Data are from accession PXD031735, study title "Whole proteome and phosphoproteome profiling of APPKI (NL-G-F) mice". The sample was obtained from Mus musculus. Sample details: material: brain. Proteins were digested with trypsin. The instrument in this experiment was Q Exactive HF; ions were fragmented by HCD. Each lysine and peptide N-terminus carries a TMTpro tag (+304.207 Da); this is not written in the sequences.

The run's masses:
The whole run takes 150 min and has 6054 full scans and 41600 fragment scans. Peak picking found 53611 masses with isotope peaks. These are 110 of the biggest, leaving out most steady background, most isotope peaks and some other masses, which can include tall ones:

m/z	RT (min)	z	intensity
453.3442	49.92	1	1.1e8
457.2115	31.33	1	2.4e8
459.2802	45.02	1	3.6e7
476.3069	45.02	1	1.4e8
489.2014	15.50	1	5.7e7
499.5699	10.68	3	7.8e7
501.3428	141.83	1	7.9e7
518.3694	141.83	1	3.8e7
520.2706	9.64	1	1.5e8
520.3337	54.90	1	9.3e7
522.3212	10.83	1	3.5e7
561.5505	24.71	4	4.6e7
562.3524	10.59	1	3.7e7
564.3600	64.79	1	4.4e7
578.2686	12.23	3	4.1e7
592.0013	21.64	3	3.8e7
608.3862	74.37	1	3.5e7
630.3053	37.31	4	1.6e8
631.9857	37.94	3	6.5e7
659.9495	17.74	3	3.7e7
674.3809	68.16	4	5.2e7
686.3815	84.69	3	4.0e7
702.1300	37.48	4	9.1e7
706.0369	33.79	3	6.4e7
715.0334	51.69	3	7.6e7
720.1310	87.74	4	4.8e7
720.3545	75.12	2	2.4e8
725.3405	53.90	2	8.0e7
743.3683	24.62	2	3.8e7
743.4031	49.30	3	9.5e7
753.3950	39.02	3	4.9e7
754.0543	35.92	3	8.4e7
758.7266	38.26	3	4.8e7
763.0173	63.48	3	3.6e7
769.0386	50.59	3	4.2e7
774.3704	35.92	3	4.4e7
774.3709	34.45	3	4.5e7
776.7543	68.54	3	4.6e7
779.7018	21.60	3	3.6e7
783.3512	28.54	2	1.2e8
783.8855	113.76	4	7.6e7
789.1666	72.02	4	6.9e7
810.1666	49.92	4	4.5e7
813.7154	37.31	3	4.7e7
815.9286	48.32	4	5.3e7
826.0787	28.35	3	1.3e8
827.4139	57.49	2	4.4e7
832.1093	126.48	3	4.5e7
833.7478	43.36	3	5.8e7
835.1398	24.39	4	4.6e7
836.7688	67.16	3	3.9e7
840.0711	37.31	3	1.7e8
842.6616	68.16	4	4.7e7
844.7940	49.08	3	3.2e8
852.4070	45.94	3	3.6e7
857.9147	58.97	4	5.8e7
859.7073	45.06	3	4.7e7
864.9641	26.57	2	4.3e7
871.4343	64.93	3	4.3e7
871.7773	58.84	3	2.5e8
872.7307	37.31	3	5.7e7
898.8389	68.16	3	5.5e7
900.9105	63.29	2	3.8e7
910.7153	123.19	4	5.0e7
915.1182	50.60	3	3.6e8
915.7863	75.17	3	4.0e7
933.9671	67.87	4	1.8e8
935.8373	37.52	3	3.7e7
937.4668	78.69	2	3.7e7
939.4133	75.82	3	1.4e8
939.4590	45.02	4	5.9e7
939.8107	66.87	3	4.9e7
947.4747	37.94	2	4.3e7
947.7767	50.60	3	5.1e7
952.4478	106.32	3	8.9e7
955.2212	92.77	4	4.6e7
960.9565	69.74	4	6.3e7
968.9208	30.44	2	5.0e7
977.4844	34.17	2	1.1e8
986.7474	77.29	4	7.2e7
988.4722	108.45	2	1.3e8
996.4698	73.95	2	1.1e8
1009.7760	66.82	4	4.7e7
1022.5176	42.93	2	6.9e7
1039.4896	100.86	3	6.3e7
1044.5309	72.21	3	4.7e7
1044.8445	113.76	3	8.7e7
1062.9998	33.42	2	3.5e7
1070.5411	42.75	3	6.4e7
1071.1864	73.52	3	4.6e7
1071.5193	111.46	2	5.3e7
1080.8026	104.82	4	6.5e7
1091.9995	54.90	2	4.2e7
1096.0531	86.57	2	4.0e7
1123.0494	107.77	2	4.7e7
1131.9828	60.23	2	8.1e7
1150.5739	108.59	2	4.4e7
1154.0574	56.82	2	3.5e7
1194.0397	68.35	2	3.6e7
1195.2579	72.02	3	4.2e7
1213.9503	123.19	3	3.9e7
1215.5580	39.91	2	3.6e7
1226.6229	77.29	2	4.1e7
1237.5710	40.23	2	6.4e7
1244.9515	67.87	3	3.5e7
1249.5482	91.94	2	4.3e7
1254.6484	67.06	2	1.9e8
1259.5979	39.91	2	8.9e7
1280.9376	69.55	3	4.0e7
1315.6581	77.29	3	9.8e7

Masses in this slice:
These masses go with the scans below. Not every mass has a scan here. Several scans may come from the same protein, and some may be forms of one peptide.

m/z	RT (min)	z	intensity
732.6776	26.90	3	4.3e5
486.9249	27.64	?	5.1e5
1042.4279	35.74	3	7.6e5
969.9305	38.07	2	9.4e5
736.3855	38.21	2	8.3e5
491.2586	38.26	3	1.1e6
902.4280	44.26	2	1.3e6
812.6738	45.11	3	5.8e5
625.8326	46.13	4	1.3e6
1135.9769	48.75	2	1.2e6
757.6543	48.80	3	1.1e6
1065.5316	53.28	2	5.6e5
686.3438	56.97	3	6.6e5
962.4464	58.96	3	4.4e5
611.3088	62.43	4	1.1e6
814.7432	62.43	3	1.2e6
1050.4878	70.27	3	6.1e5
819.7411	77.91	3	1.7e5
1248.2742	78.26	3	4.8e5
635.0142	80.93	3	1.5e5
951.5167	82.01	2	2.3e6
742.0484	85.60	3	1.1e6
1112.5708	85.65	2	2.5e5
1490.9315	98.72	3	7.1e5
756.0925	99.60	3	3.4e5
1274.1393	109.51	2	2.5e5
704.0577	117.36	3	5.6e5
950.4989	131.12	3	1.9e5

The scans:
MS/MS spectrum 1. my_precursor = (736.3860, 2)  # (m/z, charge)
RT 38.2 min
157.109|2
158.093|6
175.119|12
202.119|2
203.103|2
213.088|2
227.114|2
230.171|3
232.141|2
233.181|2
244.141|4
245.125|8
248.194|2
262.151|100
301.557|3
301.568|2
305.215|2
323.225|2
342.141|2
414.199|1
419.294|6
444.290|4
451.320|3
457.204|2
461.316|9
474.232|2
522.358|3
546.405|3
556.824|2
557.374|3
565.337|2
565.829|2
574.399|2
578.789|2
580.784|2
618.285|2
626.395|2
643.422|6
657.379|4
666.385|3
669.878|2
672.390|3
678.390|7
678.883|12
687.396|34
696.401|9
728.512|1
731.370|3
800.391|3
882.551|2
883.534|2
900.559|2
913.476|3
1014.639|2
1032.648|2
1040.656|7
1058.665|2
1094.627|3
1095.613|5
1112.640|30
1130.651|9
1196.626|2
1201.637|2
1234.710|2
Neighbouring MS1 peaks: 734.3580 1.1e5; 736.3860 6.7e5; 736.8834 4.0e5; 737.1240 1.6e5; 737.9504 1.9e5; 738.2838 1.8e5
Peak identities: 175.119 [y1 +R]; 262.151 [y2 +S]; 474.232 [y4 +PD]; 618.285 [y6 +GS]; 731.370 [y7 +L]; 461.316 [b1 +R]; 574.399 [b2 +L]; 157.109 [y1-H2O]; 158.093 [y1-NH3]; 244.141 [y2-H2O]; 245.125 [y2-NH3]; 457.204 [y4-NH3]; 800.391 [y8-H3PO4]; 913.476 [y9-H3PO4]; 557.374 [b2-NH3]; 643.422 [b3-H3PO4]; 900.559 [b6-H3PO4]; 1112.640 [b8-H3PO4]; 556.824 [b8-H3PO4²⁺]; 546.405 [a2]; 687.396 [prec-H3PO4²⁺]; 213.088 [int PD]; 305.215 [tag ion]
Top candidate: RLS[+79.9663]LGSPDSR
Confidence: 99%
From: Probable G-protein coupled receptor 162 (Gpr162, Q3UN16)

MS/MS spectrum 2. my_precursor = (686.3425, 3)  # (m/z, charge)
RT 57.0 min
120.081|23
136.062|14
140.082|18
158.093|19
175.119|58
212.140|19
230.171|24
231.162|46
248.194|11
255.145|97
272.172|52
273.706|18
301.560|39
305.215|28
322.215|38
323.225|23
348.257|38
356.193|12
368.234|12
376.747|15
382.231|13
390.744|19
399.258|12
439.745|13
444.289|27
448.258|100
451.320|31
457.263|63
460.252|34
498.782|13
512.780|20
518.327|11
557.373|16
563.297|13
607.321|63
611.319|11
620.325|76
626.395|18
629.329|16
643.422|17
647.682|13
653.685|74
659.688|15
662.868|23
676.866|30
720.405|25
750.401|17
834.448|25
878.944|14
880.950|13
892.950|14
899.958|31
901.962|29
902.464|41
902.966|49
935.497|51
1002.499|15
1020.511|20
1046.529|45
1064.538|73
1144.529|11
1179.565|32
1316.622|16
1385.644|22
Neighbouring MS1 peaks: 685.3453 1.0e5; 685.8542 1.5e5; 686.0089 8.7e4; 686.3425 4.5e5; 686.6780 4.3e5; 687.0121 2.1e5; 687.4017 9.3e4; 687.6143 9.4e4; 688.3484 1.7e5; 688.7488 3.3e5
Peak identities: 175.119 [y1 +R]; 272.172 [y2 +P]; 460.252 [y4 +ST]; 607.321 [y5 +F]; 720.405 [y6 +I]; 834.448 [y7 +N]; 935.497 [y8 +T]; 1064.538 [y9 +E]; 1179.565 [y10 +D]; 1316.622 [y11 +H]; 231.162 [b1²⁺ +R]; 158.093 [y1-NH3]; 255.145 [y2-NH3]; 356.193 [y3-NH3]; 1046.529 [y9-H2O]; 1385.644 [y12-H3PO4]; 557.373 [b2-NH3]; 643.422 [b3-H3PO4]; 322.215 [b3-H3PO4²⁺]; 390.744 [b4-H3PO4²⁺]; 448.258 [b5-H3PO4²⁺]; 512.780 [b6-H3PO4²⁺]; 620.325 [b8-H3PO4²⁺]; 676.866 [b9-H3PO4²⁺]; 750.401 [b10-H3PO4²⁺]; 653.685 [prec-H3PO4³⁺]; 120.081 [immonium F]; 305.215 [tag ion]
Top candidate: RLS[+79.9663]HDETNIFSTPR
Confidence: 99%
From: Probable G-protein coupled receptor 162 (Gpr162, Q3UN16)

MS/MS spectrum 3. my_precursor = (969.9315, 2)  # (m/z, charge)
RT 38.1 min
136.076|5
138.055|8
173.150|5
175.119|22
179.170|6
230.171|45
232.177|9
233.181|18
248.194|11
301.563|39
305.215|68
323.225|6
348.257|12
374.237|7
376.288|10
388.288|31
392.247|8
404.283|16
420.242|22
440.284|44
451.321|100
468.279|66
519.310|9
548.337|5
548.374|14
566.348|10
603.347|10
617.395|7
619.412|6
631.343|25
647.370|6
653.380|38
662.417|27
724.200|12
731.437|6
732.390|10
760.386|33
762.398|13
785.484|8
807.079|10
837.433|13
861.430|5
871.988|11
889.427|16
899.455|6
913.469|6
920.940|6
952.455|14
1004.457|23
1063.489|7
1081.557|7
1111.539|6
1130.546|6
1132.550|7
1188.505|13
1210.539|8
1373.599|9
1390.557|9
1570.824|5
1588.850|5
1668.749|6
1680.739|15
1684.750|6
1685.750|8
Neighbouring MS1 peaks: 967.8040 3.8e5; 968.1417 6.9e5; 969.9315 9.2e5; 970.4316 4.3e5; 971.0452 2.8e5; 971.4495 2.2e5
Peak identities: 451.321 [y1 +K]; 566.348 [y2 +D]; 653.380 [y3 +S]; 468.279 [b1 +Y]; 631.343 [b2 +Y]; 760.386 [b3 +E]; 889.427 [b4 +E]; 1004.457 [b5 +D]; 548.337 [y2-H2O]; 837.433 [y5-H3PO4]; 952.455 [y6-H3PO4]; 1210.539 [y8-H3PO4]; 1373.599 [y9-H3PO4]; 1188.505 [b7-H3PO4]; 1390.557 [b9-H3PO4]; 440.284 [a1]; 603.347 [a2]; 732.390 [a3]; 861.430 [a4]; 920.940 [prec-H3PO4²⁺]; 136.076 [immonium Y]; 305.215 [tag ion]
Top candidate: YYEEDS[+79.9663]DSDK
Confidence: 99%
From: E3 ubiquitin-protein ligase Praja-1 (Pja1, O55176)

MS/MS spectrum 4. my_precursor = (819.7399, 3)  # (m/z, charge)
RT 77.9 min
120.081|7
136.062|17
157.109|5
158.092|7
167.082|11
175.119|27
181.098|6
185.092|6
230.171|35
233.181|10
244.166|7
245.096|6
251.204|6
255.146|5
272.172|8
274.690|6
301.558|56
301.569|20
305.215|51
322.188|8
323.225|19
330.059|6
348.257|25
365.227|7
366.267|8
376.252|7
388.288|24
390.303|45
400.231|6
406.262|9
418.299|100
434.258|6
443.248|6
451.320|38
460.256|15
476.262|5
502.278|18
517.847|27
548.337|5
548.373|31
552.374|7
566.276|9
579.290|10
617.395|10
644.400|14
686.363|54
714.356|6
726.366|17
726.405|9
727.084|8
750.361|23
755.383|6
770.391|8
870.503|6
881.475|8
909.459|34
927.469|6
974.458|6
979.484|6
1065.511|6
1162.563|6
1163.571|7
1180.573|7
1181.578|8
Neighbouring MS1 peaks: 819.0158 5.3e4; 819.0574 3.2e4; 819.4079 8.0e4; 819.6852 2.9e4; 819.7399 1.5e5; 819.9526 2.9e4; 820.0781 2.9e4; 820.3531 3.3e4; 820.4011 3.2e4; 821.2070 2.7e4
Peak identities: none made
Top candidate: unassigned

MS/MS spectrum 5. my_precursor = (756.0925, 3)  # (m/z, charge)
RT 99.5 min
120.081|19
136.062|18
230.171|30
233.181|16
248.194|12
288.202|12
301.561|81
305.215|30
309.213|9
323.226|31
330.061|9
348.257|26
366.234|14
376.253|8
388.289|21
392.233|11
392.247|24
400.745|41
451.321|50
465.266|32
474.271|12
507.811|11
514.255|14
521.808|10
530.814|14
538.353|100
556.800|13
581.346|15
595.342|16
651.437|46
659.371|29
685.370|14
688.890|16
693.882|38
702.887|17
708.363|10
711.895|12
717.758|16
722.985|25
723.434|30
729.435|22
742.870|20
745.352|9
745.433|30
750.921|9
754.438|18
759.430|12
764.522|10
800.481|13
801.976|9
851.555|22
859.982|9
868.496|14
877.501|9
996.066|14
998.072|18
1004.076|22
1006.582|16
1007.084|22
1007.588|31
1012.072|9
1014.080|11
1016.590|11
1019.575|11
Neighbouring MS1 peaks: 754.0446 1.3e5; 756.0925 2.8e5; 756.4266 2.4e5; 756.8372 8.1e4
Peak identities: 451.321 [y1 +K]; 538.353 [y2 +S]; 651.437 [y3 +I]; 764.522 [y4 +L]; 851.555 [y5 +S]; 309.213 [b2²⁺ +RR]; 366.234 [b3²⁺ +N]; 514.255 [b5²⁺ +S[+79.9663]E]; 708.363 [b8²⁺ +LFQ]; 800.481 [b4-H3PO4]; 400.745 [b4-H3PO4²⁺]; 465.266 [b5-H3PO4²⁺]; 521.808 [b6-H3PO4²⁺]; 595.342 [b7-H3PO4²⁺]; 659.371 [b8-H3PO4²⁺]; 702.887 [b9-H3PO4²⁺]; 742.870 [b9-H2O²⁺]; 759.430 [b10-H3PO4²⁺]; 723.434 [prec-H3PO4³⁺]; 120.081 [immonium F]; 305.215 [tag ion]
Top candidate: RRNS[+79.9663]ELFQSLISK
Confidence: 99%
From: BTB/POZ domain-containing protein KCTD8 (Kctd8, Q50H33)

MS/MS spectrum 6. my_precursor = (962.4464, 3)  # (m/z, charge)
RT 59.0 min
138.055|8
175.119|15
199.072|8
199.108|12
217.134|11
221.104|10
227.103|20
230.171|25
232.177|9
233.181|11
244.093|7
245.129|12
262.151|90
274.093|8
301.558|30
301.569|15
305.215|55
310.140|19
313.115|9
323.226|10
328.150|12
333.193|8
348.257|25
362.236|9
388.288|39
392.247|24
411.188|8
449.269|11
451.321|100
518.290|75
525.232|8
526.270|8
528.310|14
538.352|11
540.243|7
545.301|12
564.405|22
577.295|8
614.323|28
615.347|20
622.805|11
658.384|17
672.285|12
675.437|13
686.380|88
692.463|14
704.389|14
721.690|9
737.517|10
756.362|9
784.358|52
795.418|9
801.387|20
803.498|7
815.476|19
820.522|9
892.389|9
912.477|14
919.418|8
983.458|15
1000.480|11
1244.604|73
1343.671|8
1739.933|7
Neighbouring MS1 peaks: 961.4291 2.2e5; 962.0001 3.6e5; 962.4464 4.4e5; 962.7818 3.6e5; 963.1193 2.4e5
Peak identities: 175.119 [y1 +R]; 262.151 [y2 +S]; 577.295 [y5 +SLD]; 801.387 [y7 +HS]; 1000.480 [y9 +AQ]; 1244.604 [y11 +PF]; 622.805 [y11²⁺]; 1343.671 [y12 +V]; 392.247 [b1 +S]; 449.269 [b2 +G]; 784.358 [b5 +S[+79.9663]PA]; 983.458 [y9-NH3]; 518.290 [b3-H3PO4]; 615.347 [b4-H3PO4]; 686.380 [b5-H3PO4]; 912.477 [b7-H3PO4]; 756.362 [a5]; 199.108 [int PE-CO]; 217.134 [int PF-CO]; 227.103 [int PE]; 244.093 [int NE]; 245.129 [int PF]; 310.140 [int PET-H2O]; 328.150 [int PET]; 672.285 [int PETTNE]; 305.215 [tag ion]
Top candidate: SGS[+79.9663]PAPETTNESVPFAQHSSLDSR
Confidence: 99%
From: Histone-lysine N-methyltransferase SETD1A (Setd1a, E9PYH6)

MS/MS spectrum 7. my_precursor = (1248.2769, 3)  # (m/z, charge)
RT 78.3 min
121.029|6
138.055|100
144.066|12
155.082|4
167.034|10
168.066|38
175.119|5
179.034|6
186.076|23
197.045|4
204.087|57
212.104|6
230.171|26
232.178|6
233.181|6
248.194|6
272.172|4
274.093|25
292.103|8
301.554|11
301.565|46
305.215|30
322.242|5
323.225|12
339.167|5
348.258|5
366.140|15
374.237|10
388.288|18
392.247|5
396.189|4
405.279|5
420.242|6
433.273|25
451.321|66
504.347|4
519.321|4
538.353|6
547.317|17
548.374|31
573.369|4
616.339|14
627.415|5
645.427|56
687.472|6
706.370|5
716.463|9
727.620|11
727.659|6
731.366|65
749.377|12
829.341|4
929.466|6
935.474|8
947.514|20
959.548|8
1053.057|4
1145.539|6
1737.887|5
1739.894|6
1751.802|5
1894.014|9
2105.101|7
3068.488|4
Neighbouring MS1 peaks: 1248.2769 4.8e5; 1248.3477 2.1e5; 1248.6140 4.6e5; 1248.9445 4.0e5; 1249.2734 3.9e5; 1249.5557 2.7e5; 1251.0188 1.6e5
Peak identities: 451.321 [y1 +K]; 548.374 [y2 +P]; 645.427 [y3 +P]; 716.463 [y4 +A]; 959.548 [y6 +NE]; 1894.014 [y14]; 947.514 [y14²⁺]; 2105.101 [y16 +PN]; 1053.057 [y16²⁺]; 433.273 [b1 +Q]; 547.317 [b2 +N]; 829.341 [b4 +S[+79.9663]D]; 627.415 [y3-H2O]; 616.339 [b3-H3PO4]; 731.366 [b4-H3PO4]; 929.466 [b6-H3PO4]; 1145.539 [b8-H3PO4]; 1751.802 [b15-H3PO4]; 405.279 [a1]; 519.321 [a2]; 212.104 [int GPG]; 339.167 [int PGPS]; 396.189 [int PSPN]; 305.215 [tag ion]
Top candidate: QNS[+79.9663]DPTSEGPGPSPNPPSWVRPDNEAPPK
Confidence: 55%
Close rivals: QNSDPTSEGPGPS[+79.9663]PNPPSWVRPDNEAPPK, 10%; QNSDPT[+79.9663]SEGPGPSPNPPSWVRPDNEAPPK, 10%; QNSDPTS[+79.9663]EGPGPSPNPPSWVRPDNEAPPK, 10%
From: Misshapen-like kinase 1 (Mink1, Q9JM52)

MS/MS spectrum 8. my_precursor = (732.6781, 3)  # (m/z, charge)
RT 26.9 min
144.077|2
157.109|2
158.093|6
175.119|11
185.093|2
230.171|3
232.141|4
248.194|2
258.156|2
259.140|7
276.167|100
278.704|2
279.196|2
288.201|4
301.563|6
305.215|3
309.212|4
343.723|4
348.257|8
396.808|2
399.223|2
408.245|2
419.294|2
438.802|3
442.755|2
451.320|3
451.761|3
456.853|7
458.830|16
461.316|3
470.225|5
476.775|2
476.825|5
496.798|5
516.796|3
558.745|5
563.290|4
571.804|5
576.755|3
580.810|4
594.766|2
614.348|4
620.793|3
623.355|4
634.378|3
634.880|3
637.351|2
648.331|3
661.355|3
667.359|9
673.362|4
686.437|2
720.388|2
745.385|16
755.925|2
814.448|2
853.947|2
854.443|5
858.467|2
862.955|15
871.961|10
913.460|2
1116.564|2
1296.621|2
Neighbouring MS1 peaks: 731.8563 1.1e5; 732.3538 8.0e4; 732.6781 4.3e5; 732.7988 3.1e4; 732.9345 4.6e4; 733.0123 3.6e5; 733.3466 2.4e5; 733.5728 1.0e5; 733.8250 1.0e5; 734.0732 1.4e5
Peak identities: 175.119 [y1 +R]; 276.167 [y2 +T]; 648.331 [y6]; 745.385 [y7 +P]; 858.467 [y8 +L]; 1116.564 [y11 +SGN]; 461.316 [b1 +R]; 309.212 [b2²⁺ +R]; 913.460 [b4 +S[+79.9663]E]; 157.109 [y1-H2O]; 158.093 [y1-NH3]; 258.156 [y2-H2O]; 259.140 [y2-NH3]; 686.437 [b3-H3PO4]; 343.723 [b3-H3PO4²⁺]; 408.245 [b4-H3PO4²⁺]; 620.793 [b8-H3PO4²⁺]; 185.093 [int PS]; 470.225 [int PSVAD]; 305.215 [tag ion]
Top candidate: RRS[+79.9663]ES[+79.9663]SGNLPSVADTR
Confidence: 50%
Close rivals: RRS[+79.9663]ESS[+79.9663]GNLPSVADTR, 50%
From: A-kinase anchor protein 1, mitochondrial (Akap1, O08715)

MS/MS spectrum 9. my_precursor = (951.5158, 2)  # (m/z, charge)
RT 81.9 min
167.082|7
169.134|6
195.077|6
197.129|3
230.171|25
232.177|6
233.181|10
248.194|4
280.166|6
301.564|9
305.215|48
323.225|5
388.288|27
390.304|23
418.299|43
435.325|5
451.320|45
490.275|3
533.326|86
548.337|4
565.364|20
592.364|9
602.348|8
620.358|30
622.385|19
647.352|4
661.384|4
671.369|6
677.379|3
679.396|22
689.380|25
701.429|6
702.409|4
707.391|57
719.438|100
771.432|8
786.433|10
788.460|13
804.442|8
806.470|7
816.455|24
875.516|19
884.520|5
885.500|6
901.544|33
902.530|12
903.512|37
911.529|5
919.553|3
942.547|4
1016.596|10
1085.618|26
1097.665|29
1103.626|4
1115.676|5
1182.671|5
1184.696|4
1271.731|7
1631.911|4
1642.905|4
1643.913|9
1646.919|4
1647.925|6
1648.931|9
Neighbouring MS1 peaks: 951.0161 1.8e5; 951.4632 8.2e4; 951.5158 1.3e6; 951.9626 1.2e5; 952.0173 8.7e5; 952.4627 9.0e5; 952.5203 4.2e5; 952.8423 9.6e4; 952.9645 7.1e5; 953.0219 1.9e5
Peak identities: 451.320 [y1 +K]; 565.364 [y2 +N]; 622.385 [y3 +G]; 719.438 [y4 +P]; 418.299 [b1 +L]; 533.326 [b2 +D]; 620.358 [b3 +S]; 707.391 [b4 +S]; 804.442 [b5 +P]; 903.512 [b6 +V]; 1016.596 [b7 +L]; 548.337 [y2-NH3]; 701.429 [y4-H2O]; 702.409 [y4-NH3]; 788.460 [y5-H3PO4]; 901.544 [y6-H3PO4]; 1097.665 [y8-H3PO4]; 1184.696 [y9-H3PO4]; 1271.731 [y10-H3PO4]; 602.348 [b3-H2O]; 689.380 [b4-H2O]; 786.433 [b5-H2O]; 885.500 [b6-H2O]; 1085.618 [b8-H3PO4]; 1182.671 [b9-H3PO4]; 390.304 [a1]; 592.364 [a3]; 679.396 [a4]; 875.516 [a6]; 902.530 [prec-H3PO4²⁺]; 169.134 [int PV-CO]; 197.129 [int PV]; 305.215 [tag ion]
Top candidate: LDSSPVLS[+79.9663]PGNK
Confidence: 99%
From: Misshapen-like kinase 1 (Mink1, Q9JM52)

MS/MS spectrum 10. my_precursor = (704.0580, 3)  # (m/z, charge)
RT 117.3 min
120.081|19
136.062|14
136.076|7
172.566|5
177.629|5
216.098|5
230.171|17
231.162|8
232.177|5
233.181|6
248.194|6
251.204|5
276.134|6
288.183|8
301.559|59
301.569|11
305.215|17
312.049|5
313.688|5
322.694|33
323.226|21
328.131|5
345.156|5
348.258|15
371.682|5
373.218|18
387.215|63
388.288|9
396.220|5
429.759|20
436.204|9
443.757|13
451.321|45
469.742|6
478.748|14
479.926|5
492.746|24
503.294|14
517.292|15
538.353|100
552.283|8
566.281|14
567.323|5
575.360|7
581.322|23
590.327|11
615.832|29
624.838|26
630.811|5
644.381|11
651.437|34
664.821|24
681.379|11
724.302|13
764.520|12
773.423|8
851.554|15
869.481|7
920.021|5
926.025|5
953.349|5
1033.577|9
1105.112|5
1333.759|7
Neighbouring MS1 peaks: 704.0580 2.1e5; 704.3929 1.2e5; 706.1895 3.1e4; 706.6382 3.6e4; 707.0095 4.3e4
Against scan 5, this peptide measures about 156.10 Da lighter. The peaks in common include scan 5's y1, y2, y3, y4 and y5. Shifted by that mass, divided by the ion's charge: that scan's b2²⁺ to 231.162 (b1²⁺ here), b3²⁺ to 288.183 (b2²⁺ here), b5²⁺ to 436.204 (b4²⁺ here).
Peak identities: 451.321 [y1 +K]; 538.353 [y2 +S]; 651.437 [y3 +I]; 764.520 [y4 +L]; 851.554 [y5 +S]; 231.162 [b1²⁺ +R]; 575.360 [b2 +N]; 288.183 [b2²⁺]; 371.682 [b3²⁺ +S[+79.9663]]; 436.204 [b4²⁺ +E]; 492.746 [b5²⁺ +L]; 566.281 [b6²⁺ +F]; 644.381 [b3-H3PO4]; 322.694 [b3-H3PO4²⁺]; 773.423 [b4-H3PO4]; 387.215 [b4-H3PO4²⁺]; 443.757 [b5-H3PO4²⁺]; 1033.577 [b6-H3PO4]; 517.292 [b6-H3PO4²⁺]; 581.322 [b7-H3PO4²⁺]; 624.838 [b8-H3PO4²⁺]; 664.821 [b8-H2O²⁺]; 681.379 [b9-H3PO4²⁺]; 216.098 [int QS]; 276.134 [int FQ]; 120.081 [immonium F]; 305.215 [tag ion]
Top candidate: RNS[+79.9663]ELFQSLISK
Confidence: 99%
From: BTB/POZ domain-containing protein KCTD8 (Kctd8, Q50H33)

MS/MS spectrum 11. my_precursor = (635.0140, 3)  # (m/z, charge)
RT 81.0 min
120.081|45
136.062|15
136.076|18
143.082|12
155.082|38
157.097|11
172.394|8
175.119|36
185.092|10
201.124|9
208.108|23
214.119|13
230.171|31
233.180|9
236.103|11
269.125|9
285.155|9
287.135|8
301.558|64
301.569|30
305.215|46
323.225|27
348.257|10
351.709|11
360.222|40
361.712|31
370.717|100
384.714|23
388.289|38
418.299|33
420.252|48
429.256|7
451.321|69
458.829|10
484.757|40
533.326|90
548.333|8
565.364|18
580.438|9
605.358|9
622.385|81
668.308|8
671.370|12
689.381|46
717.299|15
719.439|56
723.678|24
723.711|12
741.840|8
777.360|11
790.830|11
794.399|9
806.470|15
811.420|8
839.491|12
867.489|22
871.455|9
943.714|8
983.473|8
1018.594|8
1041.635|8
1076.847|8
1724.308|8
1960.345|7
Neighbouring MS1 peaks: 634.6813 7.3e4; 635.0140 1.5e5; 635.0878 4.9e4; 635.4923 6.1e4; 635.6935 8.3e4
Peak identities: 451.321 [y1 +K]; 565.364 [y2 +N]; 622.385 [y3 +G]; 719.439 [y4 +P]; 360.222 [y4²⁺]; 806.470 [y5 +S]; 418.299 [b1 +L]; 533.326 [b2 +D]; 983.473 [b6]; 548.333 [y2-NH3]; 605.358 [y3-NH3]; 351.709 [y4-NH3²⁺]; 689.381 [b4-H3PO4]; 269.125 [int PGN]; 305.215 [tag ion]
Top candidate: LDSS[+79.9663]PVLSPGNK via the M+1 peak
Confidence: 80%
Close rivals: LDS[+79.9663]SPVLSPGNK via the M+1 peak, 15%
From: Misshapen-like kinase 1 (Mink1, Q9JM52)

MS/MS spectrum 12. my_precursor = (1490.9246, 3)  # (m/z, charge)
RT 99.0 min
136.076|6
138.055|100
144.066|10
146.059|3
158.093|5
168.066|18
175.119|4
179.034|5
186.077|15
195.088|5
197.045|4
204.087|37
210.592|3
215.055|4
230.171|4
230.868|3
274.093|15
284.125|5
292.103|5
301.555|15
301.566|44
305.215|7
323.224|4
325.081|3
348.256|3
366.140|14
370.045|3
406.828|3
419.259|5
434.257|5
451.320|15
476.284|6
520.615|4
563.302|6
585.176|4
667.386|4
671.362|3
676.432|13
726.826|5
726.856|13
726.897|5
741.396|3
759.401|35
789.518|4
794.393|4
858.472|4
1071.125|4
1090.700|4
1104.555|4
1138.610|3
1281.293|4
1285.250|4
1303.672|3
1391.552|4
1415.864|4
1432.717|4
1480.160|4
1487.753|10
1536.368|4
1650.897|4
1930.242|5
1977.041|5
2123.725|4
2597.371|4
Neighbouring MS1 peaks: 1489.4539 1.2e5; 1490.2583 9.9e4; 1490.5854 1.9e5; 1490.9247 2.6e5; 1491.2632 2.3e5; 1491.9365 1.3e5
Peak identities: 175.119 [y1 +R]; 476.284 [y4 +STL]; 759.401 [y7 +PGE]; 858.472 [y8 +V]; 1303.672 [y12]; 1487.753 [y14 +PS]; 434.257 [b1 +E]; 563.302 [b2 +E]; 158.093 [y1-NH3]; 741.396 [y7-H2O]; 2123.725 [b14-H2O]; 136.076 [immonium Y]; 305.215 [tag ion]
Top candidate: EETEY[+79.9663]EY[+79.9663]SGSEEEDDSHGEEGEPSSIMNVPGESTLR via the M+2 peak
Confidence: 10%
Close rivals: EETEY[+79.9663]EYS[+79.9663]GSEEEDDSHGEEGEPSSIMNVPGESTLR via the M+2 peak, 10%; EETEY[+79.9663]EYSGS[+79.9663]EEEDDSHGEEGEPSSIMNVPGESTLR via the M+2 peak, 10%; EETEY[+79.9663]EYSGSEEEDDS[+79.9663]HGEEGEPSSIMNVPGESTLR via the M+2 peak, 5%
From: Misshapen-like kinase 1 (Mink1, Q9JM52), if the peptide is right

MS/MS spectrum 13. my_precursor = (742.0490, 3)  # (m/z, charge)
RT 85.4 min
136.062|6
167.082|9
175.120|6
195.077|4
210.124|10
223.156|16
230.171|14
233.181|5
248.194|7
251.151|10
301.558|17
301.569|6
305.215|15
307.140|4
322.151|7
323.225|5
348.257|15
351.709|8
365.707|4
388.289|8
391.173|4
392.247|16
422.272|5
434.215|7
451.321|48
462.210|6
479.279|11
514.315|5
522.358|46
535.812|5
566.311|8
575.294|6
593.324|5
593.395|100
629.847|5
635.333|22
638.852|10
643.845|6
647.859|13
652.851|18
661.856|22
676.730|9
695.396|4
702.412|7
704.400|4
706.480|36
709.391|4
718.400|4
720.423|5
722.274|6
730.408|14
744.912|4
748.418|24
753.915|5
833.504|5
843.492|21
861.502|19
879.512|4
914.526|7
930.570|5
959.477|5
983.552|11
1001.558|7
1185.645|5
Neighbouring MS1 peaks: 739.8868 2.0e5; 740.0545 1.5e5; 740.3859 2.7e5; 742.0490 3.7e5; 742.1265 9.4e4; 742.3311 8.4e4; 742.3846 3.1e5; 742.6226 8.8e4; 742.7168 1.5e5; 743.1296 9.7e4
Peak identities: 451.321 [y1 +K]; 522.358 [y2 +A]; 593.395 [y3 +A]; 706.480 [y4 +I]; 422.272 [y5²⁺ +H]; 930.570 [y6 +S]; 514.315 [y7²⁺ +P]; 392.247 [b1 +S]; 479.279 [b2 +S]; 566.311 [b3 +S]; 959.477 [b6 +S[+79.9663]LL]; 635.333 [b4-H3PO4]; 748.418 [b5-H3PO4]; 861.502 [b6-H3PO4]; 709.391 [prec-H3PO4³⁺]; 223.156 [int HI-CO]; 251.151 [int HI]; 322.151 [int PSH]; 305.215 [tag ion]
Top candidate: SSSS[+79.9663]LLAS[+79.9663]PSHIAAK
Confidence: 95%
From: Extended synaptotagmin-2 (Esyt2, Q3TZZ7)

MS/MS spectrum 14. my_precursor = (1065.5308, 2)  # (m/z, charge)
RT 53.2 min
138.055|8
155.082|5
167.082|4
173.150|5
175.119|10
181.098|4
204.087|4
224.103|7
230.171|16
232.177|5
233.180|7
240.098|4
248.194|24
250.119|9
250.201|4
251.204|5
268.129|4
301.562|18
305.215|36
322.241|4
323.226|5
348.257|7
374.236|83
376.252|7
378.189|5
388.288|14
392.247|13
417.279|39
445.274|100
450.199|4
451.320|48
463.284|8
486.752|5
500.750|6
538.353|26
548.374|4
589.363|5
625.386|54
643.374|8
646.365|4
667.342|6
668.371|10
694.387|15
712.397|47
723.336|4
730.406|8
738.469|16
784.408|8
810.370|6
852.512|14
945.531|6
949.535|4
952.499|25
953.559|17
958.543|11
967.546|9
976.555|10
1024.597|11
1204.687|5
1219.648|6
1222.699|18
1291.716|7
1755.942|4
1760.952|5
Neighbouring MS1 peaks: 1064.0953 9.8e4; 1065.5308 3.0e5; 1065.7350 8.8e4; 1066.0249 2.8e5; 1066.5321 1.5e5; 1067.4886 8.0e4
Peak identities: 451.320 [y1 +K]; 538.353 [y2 +S]; 625.386 [y3 +S]; 738.469 [y4 +I]; 852.512 [y5 +N]; 953.559 [y6 +T]; 1024.597 [y7 +A]; 1222.699 [y9 +PT]; 392.247 [b1 +S]; 463.284 [b2 +A]; 1204.687 [y9-H2O]; 1291.716 [y10-H3PO4]; 646.365 [y10-H3PO4²⁺]; 445.274 [b2-H2O]; 643.374 [b4-H3PO4]; 723.336 [b4-H2O]; 810.370 [b5-H3PO4]; 305.215 [tag ion]
Top candidate: SAPT[+79.9663]S[+79.9663]PTATNISSK
Confidence: 80%
Close rivals: S[+79.9663]APTS[+79.9663]PTATNISSK, 5%
From: Inactive tyrosine-protein kinase PEAK1 (Peak1, Q69Z38)

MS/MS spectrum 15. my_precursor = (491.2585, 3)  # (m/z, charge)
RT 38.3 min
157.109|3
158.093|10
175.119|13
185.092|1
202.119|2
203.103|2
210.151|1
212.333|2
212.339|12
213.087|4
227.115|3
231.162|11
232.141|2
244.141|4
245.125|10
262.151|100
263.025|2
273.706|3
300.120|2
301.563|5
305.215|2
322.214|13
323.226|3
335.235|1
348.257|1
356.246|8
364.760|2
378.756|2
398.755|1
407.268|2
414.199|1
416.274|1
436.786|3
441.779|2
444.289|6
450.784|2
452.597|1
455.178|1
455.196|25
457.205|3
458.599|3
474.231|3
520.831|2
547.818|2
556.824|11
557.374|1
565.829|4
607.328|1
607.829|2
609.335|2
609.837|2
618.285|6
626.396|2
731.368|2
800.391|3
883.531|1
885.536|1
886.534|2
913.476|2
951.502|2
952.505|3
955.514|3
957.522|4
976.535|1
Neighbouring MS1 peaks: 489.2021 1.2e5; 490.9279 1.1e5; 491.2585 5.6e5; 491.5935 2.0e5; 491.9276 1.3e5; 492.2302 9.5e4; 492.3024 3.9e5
Same neutral mass as scan 1, at another charge and at about the same time. Recurring here: that scan's y1, y2, y4, y6 and y7.
Peak identities: 175.119 [y1 +R]; 262.151 [y2 +S]; 474.231 [y4 +PD]; 618.285 [y6 +GS]; 731.368 [y7 +L]; 231.162 [b1²⁺ +R]; 157.109 [y1-H2O]; 158.093 [y1-NH3]; 244.141 [y2-H2O]; 245.125 [y2-NH3]; 457.205 [y4-NH3]; 800.391 [y8-H3PO4]; 913.476 [y9-H3PO4]; 557.374 [b2-NH3]; 322.214 [b3-H3PO4²⁺]; 378.756 [b4-H3PO4²⁺]; 407.268 [b5-H3PO4²⁺]; 450.784 [b6-H3PO4²⁺]; 556.824 [b8-H3PO4²⁺]; 458.599 [prec-H3PO4³⁺]; 185.092 [int SP]; 213.087 [int PD]; 300.120 [int SPD]; 305.215 [tag ion]
Top candidate: RLS[+79.9663]LGSPDSR
Confidence: 99%
From: Probable G-protein coupled receptor 162 (Gpr162, Q3UN16)

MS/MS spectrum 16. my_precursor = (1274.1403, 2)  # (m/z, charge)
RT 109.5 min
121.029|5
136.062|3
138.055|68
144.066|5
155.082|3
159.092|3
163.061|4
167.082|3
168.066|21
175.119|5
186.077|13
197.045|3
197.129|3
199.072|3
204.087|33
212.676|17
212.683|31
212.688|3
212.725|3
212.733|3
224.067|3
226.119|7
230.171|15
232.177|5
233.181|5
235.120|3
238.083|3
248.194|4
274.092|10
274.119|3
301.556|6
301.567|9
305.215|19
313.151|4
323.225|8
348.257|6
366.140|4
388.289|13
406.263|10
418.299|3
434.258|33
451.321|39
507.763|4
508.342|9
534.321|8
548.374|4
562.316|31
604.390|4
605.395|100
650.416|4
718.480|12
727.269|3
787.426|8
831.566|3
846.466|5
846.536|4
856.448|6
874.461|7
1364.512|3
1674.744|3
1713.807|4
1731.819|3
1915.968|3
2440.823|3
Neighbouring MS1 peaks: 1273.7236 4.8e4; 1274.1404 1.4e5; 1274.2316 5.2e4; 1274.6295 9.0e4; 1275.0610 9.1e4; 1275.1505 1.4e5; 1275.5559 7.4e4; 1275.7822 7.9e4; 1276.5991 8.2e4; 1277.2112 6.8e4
Peak identities: 451.321 [y1 +K]; 508.342 [y2 +G]; 605.395 [y3 +P]; 718.480 [y4 +L]; 831.566 [y5 +L]; 434.258 [b1 +E]; 562.316 [b2 +Q]; 787.426 [b4 +PQ]; 874.461 [b5 +S]; 856.448 [b5-H2O]; 1731.819 [b13-H3PO4]; 406.263 [a1]; 534.321 [a2]; 846.466 [a5]; 155.082 [int PG]; 226.119 [int QP]; 274.119 [int SW]; 313.151 [int PQS]; 159.092 [immonium W]; 305.215 [tag ion]
Top candidate: EQPQSS[+79.9663]SGESWELLPGK
Confidence: 35%
Close rivals: EQPQSSS[+79.9663]GESWELLPGK, 30%; EQPQSSSGES[+79.9663]WELLPGK, 30%
From: E3 ubiquitin-protein ligase Praja-1 (Pja1, O55176)

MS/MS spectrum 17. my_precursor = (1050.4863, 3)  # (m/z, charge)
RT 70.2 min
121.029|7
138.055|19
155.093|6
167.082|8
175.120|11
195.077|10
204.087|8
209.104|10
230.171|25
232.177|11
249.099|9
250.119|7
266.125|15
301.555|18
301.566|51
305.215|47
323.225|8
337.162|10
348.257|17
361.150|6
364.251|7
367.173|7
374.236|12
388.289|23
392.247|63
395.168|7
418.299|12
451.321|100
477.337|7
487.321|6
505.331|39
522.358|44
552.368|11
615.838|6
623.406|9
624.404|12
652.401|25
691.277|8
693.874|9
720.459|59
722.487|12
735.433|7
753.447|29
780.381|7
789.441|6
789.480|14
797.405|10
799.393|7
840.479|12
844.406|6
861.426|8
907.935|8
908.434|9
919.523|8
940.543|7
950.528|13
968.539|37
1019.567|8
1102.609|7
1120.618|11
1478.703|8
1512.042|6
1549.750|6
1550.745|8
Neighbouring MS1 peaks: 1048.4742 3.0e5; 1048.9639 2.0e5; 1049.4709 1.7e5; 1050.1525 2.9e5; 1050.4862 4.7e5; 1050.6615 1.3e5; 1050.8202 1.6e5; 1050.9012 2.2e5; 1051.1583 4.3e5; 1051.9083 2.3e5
Peak identities: 451.321 [y1 +K]; 522.358 [y2 +A]; 623.406 [y3 +T]; 720.459 [y4 +P]; 392.247 [b1 +S]; 505.331 [b2 +L]; 652.401 [b3 +F]; 753.447 [b4 +T]; 840.479 [b5 +S]; 968.539 [b6 +Q]; 789.480 [y5-H3PO4]; 1019.567 [y7-H3PO4]; 1120.618 [y8-H3PO4]; 487.321 [b2-H2O]; 735.433 [b4-H2O]; 950.528 [b6-H2O]; 364.251 [a1]; 477.337 [a2]; 624.404 [a3]; 940.543 [a6]; 209.104 [int AH]; 266.125 [int HQ]; 337.162 [int AHQ]; 367.173 [int HQT]; 395.168 [int GEAH]; 305.215 [tag ion]
Top candidate: SLFTSQSS[+79.9663]GEGEAHQTTES[+79.9663]PTAK via the M+1 peak
Confidence: 70%
Close rivals: SLFTSQS[+79.9663]SGEGEAHQTTES[+79.9663]PTAK via the M+1 peak, 20%
From: Inactive tyrosine-protein kinase PEAK1 (Peak1, Q69Z38)

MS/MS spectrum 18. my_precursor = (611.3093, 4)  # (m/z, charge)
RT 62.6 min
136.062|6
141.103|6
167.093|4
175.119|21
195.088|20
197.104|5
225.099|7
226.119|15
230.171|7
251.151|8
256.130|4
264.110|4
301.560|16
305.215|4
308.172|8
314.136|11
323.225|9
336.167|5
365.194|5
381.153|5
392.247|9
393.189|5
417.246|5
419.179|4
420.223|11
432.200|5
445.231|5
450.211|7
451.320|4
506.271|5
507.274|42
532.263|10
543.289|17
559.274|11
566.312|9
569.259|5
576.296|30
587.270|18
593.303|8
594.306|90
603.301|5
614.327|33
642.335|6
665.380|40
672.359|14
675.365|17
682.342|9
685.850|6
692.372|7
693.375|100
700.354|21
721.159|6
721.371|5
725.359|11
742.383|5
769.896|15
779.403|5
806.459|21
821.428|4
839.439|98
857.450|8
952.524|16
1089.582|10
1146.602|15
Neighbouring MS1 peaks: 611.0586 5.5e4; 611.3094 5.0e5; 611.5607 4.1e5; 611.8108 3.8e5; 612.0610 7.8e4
Peak identities: 175.119 [y1 +R]; 417.246 [y3 +LE]; 392.247 [b1 +S]; 507.274 [b2 +D]; 594.306 [b3 +S]; 693.375 [b4 +V]; 806.459 [b5 +L]; 543.289 [y5-H3PO4]; 614.327 [y6-H3PO4]; 742.383 [y7-H3PO4]; 839.439 [y8-H3PO4]; 420.223 [y8-H3PO4²⁺]; 952.524 [y9-H3PO4]; 1089.582 [y10-H3PO4]; 1146.602 [y11-H3PO4]; 642.335 [y12-H3PO4²⁺]; 685.850 [y13-H3PO4²⁺]; 721.371 [y14-H3PO4²⁺]; 769.896 [y15-H3PO4²⁺]; 576.296 [b3-H2O]; 675.365 [b4-H2O]; 857.450 [b14-NH3²⁺]; 566.312 [a3]; 665.380 [a4]; 167.093 [int HG-CO]; 195.088 [int HG]; 197.104 [int SH-CO]; 225.099 [int SH]; 226.119 [int PQ]; 251.151 [int HL]; 256.130 [int PAS]; 308.172 [int GHL]; 393.189 [int PASH]; 419.179 [int SHGH]; 445.231 [int HGHL]; 450.211 [int PASHG]; 587.270 [int PASHGH]; 305.215 [tag ion]
Top candidate: SDSVLPASHGHLPQAGS[+79.9663]LER
Confidence: 99%
From: Misshapen-like kinase 1 (Mink1, Q9JM52)

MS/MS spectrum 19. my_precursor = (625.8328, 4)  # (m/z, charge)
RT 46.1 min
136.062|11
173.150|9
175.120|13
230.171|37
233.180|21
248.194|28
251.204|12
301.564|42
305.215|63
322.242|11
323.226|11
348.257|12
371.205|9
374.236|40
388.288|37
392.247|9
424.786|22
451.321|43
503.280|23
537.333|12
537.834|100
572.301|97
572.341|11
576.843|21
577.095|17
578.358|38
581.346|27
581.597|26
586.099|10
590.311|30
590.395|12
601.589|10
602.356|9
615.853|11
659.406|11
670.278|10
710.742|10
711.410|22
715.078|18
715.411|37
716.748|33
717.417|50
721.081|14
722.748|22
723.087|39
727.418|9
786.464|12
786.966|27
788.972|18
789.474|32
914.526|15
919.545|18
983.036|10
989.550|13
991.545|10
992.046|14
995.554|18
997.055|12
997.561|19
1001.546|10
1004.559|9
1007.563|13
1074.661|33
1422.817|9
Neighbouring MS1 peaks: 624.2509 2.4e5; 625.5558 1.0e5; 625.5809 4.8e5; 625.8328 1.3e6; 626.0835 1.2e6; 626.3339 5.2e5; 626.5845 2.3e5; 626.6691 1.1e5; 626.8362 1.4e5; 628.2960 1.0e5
Peak identities: 451.321 [y1 +K]; 424.786 [y4²⁺ +QLR]; 1074.661 [y6 +PE]; 537.834 [y6²⁺]; 602.356 [y7²⁺ +E]; 578.358 [y9³⁺ +PK]; 590.395 [y2-NH3]; 503.280 [b2-H3PO4]; 670.278 [b3-H3PO4]; 659.406 [int PKE]; 305.215 [tag ion]
Top candidate: S[+79.9663]ES[+79.9663]PKEPEQLRK
Confidence: 99%
From: Heterogeneous nuclear ribonucleoprotein A1 (Hnrnpa1, P49312)

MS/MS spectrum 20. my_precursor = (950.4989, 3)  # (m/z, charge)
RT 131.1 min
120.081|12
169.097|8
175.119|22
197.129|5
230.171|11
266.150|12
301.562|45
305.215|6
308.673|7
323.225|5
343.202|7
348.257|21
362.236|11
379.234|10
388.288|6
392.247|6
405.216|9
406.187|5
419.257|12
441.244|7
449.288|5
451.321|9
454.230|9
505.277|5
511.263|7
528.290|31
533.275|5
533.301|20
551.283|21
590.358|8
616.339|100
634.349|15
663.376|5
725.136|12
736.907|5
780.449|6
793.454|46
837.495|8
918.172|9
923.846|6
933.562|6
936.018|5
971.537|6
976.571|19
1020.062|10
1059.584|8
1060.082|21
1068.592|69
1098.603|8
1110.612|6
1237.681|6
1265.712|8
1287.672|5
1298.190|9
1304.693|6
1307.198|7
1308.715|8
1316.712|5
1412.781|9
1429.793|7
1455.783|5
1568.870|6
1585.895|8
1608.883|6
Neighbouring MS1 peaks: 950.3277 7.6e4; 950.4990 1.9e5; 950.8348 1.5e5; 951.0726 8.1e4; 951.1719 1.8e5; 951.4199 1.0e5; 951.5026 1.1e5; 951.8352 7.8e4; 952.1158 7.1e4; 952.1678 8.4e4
Peak identities: 175.119 [y1 +R]; 528.290 [y5]; 663.376 [y13²⁺]; 736.907 [y14²⁺ +F]; 1585.895 [y15 +L]; 793.454 [y15²⁺]; 936.018 [y18²⁺ +LGD]; 971.537 [y19²⁺ +A]; 1020.062 [y20²⁺ +P]; 1068.592 [y21²⁺ +P]; 362.236 [b1 +G]; 419.257 [b2 +G]; 533.301 [b3 +N]; 511.263 [y5-NH3]; 780.449 [y7-NH3]; 976.571 [y9-NH3]; 1237.681 [y12-NH3]; 1308.715 [y13-NH3]; 1455.783 [y14-NH3]; 1568.870 [y15-NH3]; 1059.584 [y21-H2O²⁺]; 1060.082 [y21-NH3²⁺]; 616.339 [b4-H3PO4]; 169.097 [int PA]; 197.129 [int PV]; 266.150 [int PPA]; 379.234 [int PPAL]; 454.230 [int PALGD]; 551.283 [int PPALGD]; 120.081 [immonium F]; 305.215 [tag ion]
Top candidate: GGNT[+79.9663]PPALGDLFAGGFPVLRPAGQR
Confidence: 99%
From: WAS/WASL-interacting protein family member 3 (Wipf3, P0C7L0)

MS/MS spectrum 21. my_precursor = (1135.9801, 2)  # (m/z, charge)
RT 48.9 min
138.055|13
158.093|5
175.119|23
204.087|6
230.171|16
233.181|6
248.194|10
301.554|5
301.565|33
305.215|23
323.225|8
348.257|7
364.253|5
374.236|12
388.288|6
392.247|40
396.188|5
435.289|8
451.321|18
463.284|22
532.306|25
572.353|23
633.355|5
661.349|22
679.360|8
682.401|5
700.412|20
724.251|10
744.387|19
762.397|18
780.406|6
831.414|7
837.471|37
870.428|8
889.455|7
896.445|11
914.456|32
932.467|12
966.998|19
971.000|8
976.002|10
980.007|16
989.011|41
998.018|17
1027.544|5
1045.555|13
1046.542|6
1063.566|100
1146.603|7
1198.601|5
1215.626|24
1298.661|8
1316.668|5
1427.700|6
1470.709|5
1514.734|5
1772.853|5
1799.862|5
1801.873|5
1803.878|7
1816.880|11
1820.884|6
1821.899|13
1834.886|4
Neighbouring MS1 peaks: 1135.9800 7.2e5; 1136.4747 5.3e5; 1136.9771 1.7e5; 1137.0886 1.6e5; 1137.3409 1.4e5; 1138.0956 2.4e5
Peak identities: 175.119 [y1 +R]; 572.353 [y6]; 700.412 [y7 +Q]; 837.471 [y8 +H]; 1063.566 [y10 +PE]; 392.247 [b1 +S]; 463.284 [b2 +A]; 679.360 [b4 +SE]; 158.093 [y1-NH3]; 1045.555 [y10-H2O]; 1046.542 [y10-NH3]; 1146.603 [y11-H3PO4]; 532.306 [b3-H2O]; 661.349 [b4-H2O]; 762.397 [b5-H3PO4]; 364.253 [a1]; 435.289 [a2]; 305.215 [tag ion]
Top candidate: SASET[+79.9663]S[+79.9663]T[+79.9663]PEHQGGGLLR
Confidence: 85%
Close rivals: SAS[+79.9663]ETS[+79.9663]T[+79.9663]PEHQGGGLLR, 10%
From: Fibronectin type III domain-containing protein 5 (Fndc5, Q8K4Z2)

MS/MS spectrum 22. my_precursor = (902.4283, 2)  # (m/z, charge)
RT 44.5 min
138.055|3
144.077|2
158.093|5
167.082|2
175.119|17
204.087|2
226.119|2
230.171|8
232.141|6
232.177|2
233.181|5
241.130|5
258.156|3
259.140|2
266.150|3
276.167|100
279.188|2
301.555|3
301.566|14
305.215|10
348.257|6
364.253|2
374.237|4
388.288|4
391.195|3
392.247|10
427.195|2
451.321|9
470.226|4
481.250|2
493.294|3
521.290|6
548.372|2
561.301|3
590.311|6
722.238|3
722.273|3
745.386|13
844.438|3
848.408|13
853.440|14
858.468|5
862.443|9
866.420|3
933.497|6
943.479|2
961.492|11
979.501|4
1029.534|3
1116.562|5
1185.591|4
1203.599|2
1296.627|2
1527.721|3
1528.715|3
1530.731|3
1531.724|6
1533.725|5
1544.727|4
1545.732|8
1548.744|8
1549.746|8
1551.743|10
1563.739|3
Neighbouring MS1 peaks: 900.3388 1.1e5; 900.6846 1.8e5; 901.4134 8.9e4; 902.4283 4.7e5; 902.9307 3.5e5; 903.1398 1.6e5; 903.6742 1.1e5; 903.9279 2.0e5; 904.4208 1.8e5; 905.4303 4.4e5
Peak identities: 175.119 [y1 +R]; 276.167 [y2 +T]; 391.195 [y3 +D]; 561.301 [y5 +VA]; 745.386 [y7 +PS]; 858.468 [y8 +L]; 1029.534 [y10 +GN]; 1116.562 [y11 +S]; 392.247 [b1 +S]; 521.290 [b2 +E]; 158.093 [y1-NH3]; 258.156 [y2-H2O]; 259.140 [y2-NH3]; 1185.591 [y12-H3PO4]; 590.311 [b3-H3PO4]; 848.408 [b6-H3PO4]; 961.492 [b7-H3PO4]; 364.253 [a1]; 493.294 [a2]; 853.440 [prec-H3PO4²⁺]; 470.226 [int PSVAD]; 305.215 [tag ion]
Top candidate: SES[+79.9663]SGNLPSVADTR
Confidence: 95%
From: A-kinase anchor protein 1, mitochondrial (Akap1, O08715)

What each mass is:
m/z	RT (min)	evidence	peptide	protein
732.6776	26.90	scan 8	RRS[+79.9663]ES[+79.9663]SGNLPSVADTR (site uncertain)	Akap1
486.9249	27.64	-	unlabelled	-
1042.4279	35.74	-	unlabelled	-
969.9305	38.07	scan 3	YYEEDS[+79.9663]DSDK	Pja1
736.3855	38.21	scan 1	RLS[+79.9663]LGSPDSR	Gpr162
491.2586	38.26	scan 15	RLS[+79.9663]LGSPDSR	Gpr162
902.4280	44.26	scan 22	SES[+79.9663]SGNLPSVADTR	Akap1
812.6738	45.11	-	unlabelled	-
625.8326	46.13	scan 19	S[+79.9663]ES[+79.9663]PKEPEQLRK	Hnrnpa1
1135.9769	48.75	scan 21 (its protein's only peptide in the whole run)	SASET[+79.9663]S[+79.9663]T[+79.9663]PEHQGGGLLR (site uncertain)	Fndc5 (rests on one peptide)
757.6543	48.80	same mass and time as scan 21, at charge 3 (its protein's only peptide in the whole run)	SASET[+79.9663]S[+79.9663]T[+79.9663]PEHQGGGLLR (site uncertain)	Fndc5 (rests on one peptide)
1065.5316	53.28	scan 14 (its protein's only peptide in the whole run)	SAPT[+79.9663]S[+79.9663]PTATNISSK (site uncertain)	Peak1 (rests on one peptide)
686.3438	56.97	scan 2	RLS[+79.9663]HDETNIFSTPR	Gpr162
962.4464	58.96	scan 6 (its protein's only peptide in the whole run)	SGS[+79.9663]PAPETTNESVPFAQHSSLDSR	Setd1a (rests on one peptide)
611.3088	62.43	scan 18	SDSVLPASHGHLPQAGS[+79.9663]LER	Mink1
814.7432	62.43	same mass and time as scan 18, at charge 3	SDSVLPASHGHLPQAGS[+79.9663]LER	Mink1
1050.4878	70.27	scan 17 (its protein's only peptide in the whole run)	SLFTSQSS[+79.9663]GEGEAHQTTES[+79.9663]PTAK via the M+1 peak (site uncertain)	Peak1 (rests on one peptide)
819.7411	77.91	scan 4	unlabelled	-
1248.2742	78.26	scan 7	QNS[+79.9663]DPTSEGPGPSPNPPSWVRPDNEAPPK (site uncertain)	Mink1
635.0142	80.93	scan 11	LDSS[+79.9663]PVLSPGNK via the M+1 peak (site uncertain)	Mink1
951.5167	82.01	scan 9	LDSSPVLS[+79.9663]PGNK	Mink1
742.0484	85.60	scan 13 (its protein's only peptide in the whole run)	SSSS[+79.9663]LLAS[+79.9663]PSHIAAK	Esyt2 (rests on one peptide)
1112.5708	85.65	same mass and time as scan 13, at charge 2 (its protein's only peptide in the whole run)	SSSS[+79.9663]LLAS[+79.9663]PSHIAAK	Esyt2 (rests on one peptide)
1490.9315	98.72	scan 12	EETEY[+79.9663]EY[+79.9663]SGSEEEDDSHGEEGEPSSIMNVPGESTLR via the M+2 peak (only a guess)	Mink1, if the peptide is right
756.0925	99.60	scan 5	RRNS[+79.9663]ELFQSLISK	Kctd8
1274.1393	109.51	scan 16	EQPQSS[+79.9663]SGESWELLPGK (site uncertain)	Pja1
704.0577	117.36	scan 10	RNS[+79.9663]ELFQSLISK	Kctd8
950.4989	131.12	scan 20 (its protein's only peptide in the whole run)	GGNT[+79.9663]PPALGDLFAGGFPVLRPAGQR	Wipf3 (rests on one peptide)

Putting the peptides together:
- Scans 1, 2 and 15: 2 peptides of Probable G-protein coupled receptor 162 (Gpr162, Q3UN16). These scans cover residues 411-424 and 537-546 of its 588 residues.
- Scans 3 and 16: 2 peptides of E3 ubiquitin-protein ligase Praja-1 (Pja1, O55176). These scans cover residues 312-321 and 335-351 of its 578 residues.
- Scans 5 and 10: 2 peptides of BTB/POZ domain-containing protein KCTD8 (Kctd8, Q50H33). These scans cover residues 410-422 of its 476 residues.
- Scans 7, 9, 11 and 18: 3 peptides of Misshapen-like kinase 1 (Mink1, Q9JM52). These scans cover residues 642-670, 713-732 and 743-754 of its 1308 residues. Scan 12 may belong here too.
- Scans 8 and 22: 2 peptides of A-kinase anchor protein 1, mitochondrial (Akap1, O08715). These scans cover residues 99-114 of its 857 residues.
- Scans 14 and 17: 2 peptides of Inactive tyrosine-protein kinase PEAK1 (Peak1, Q69Z38). These scans cover residues 565-578 and 818-840 of its 1735 residues.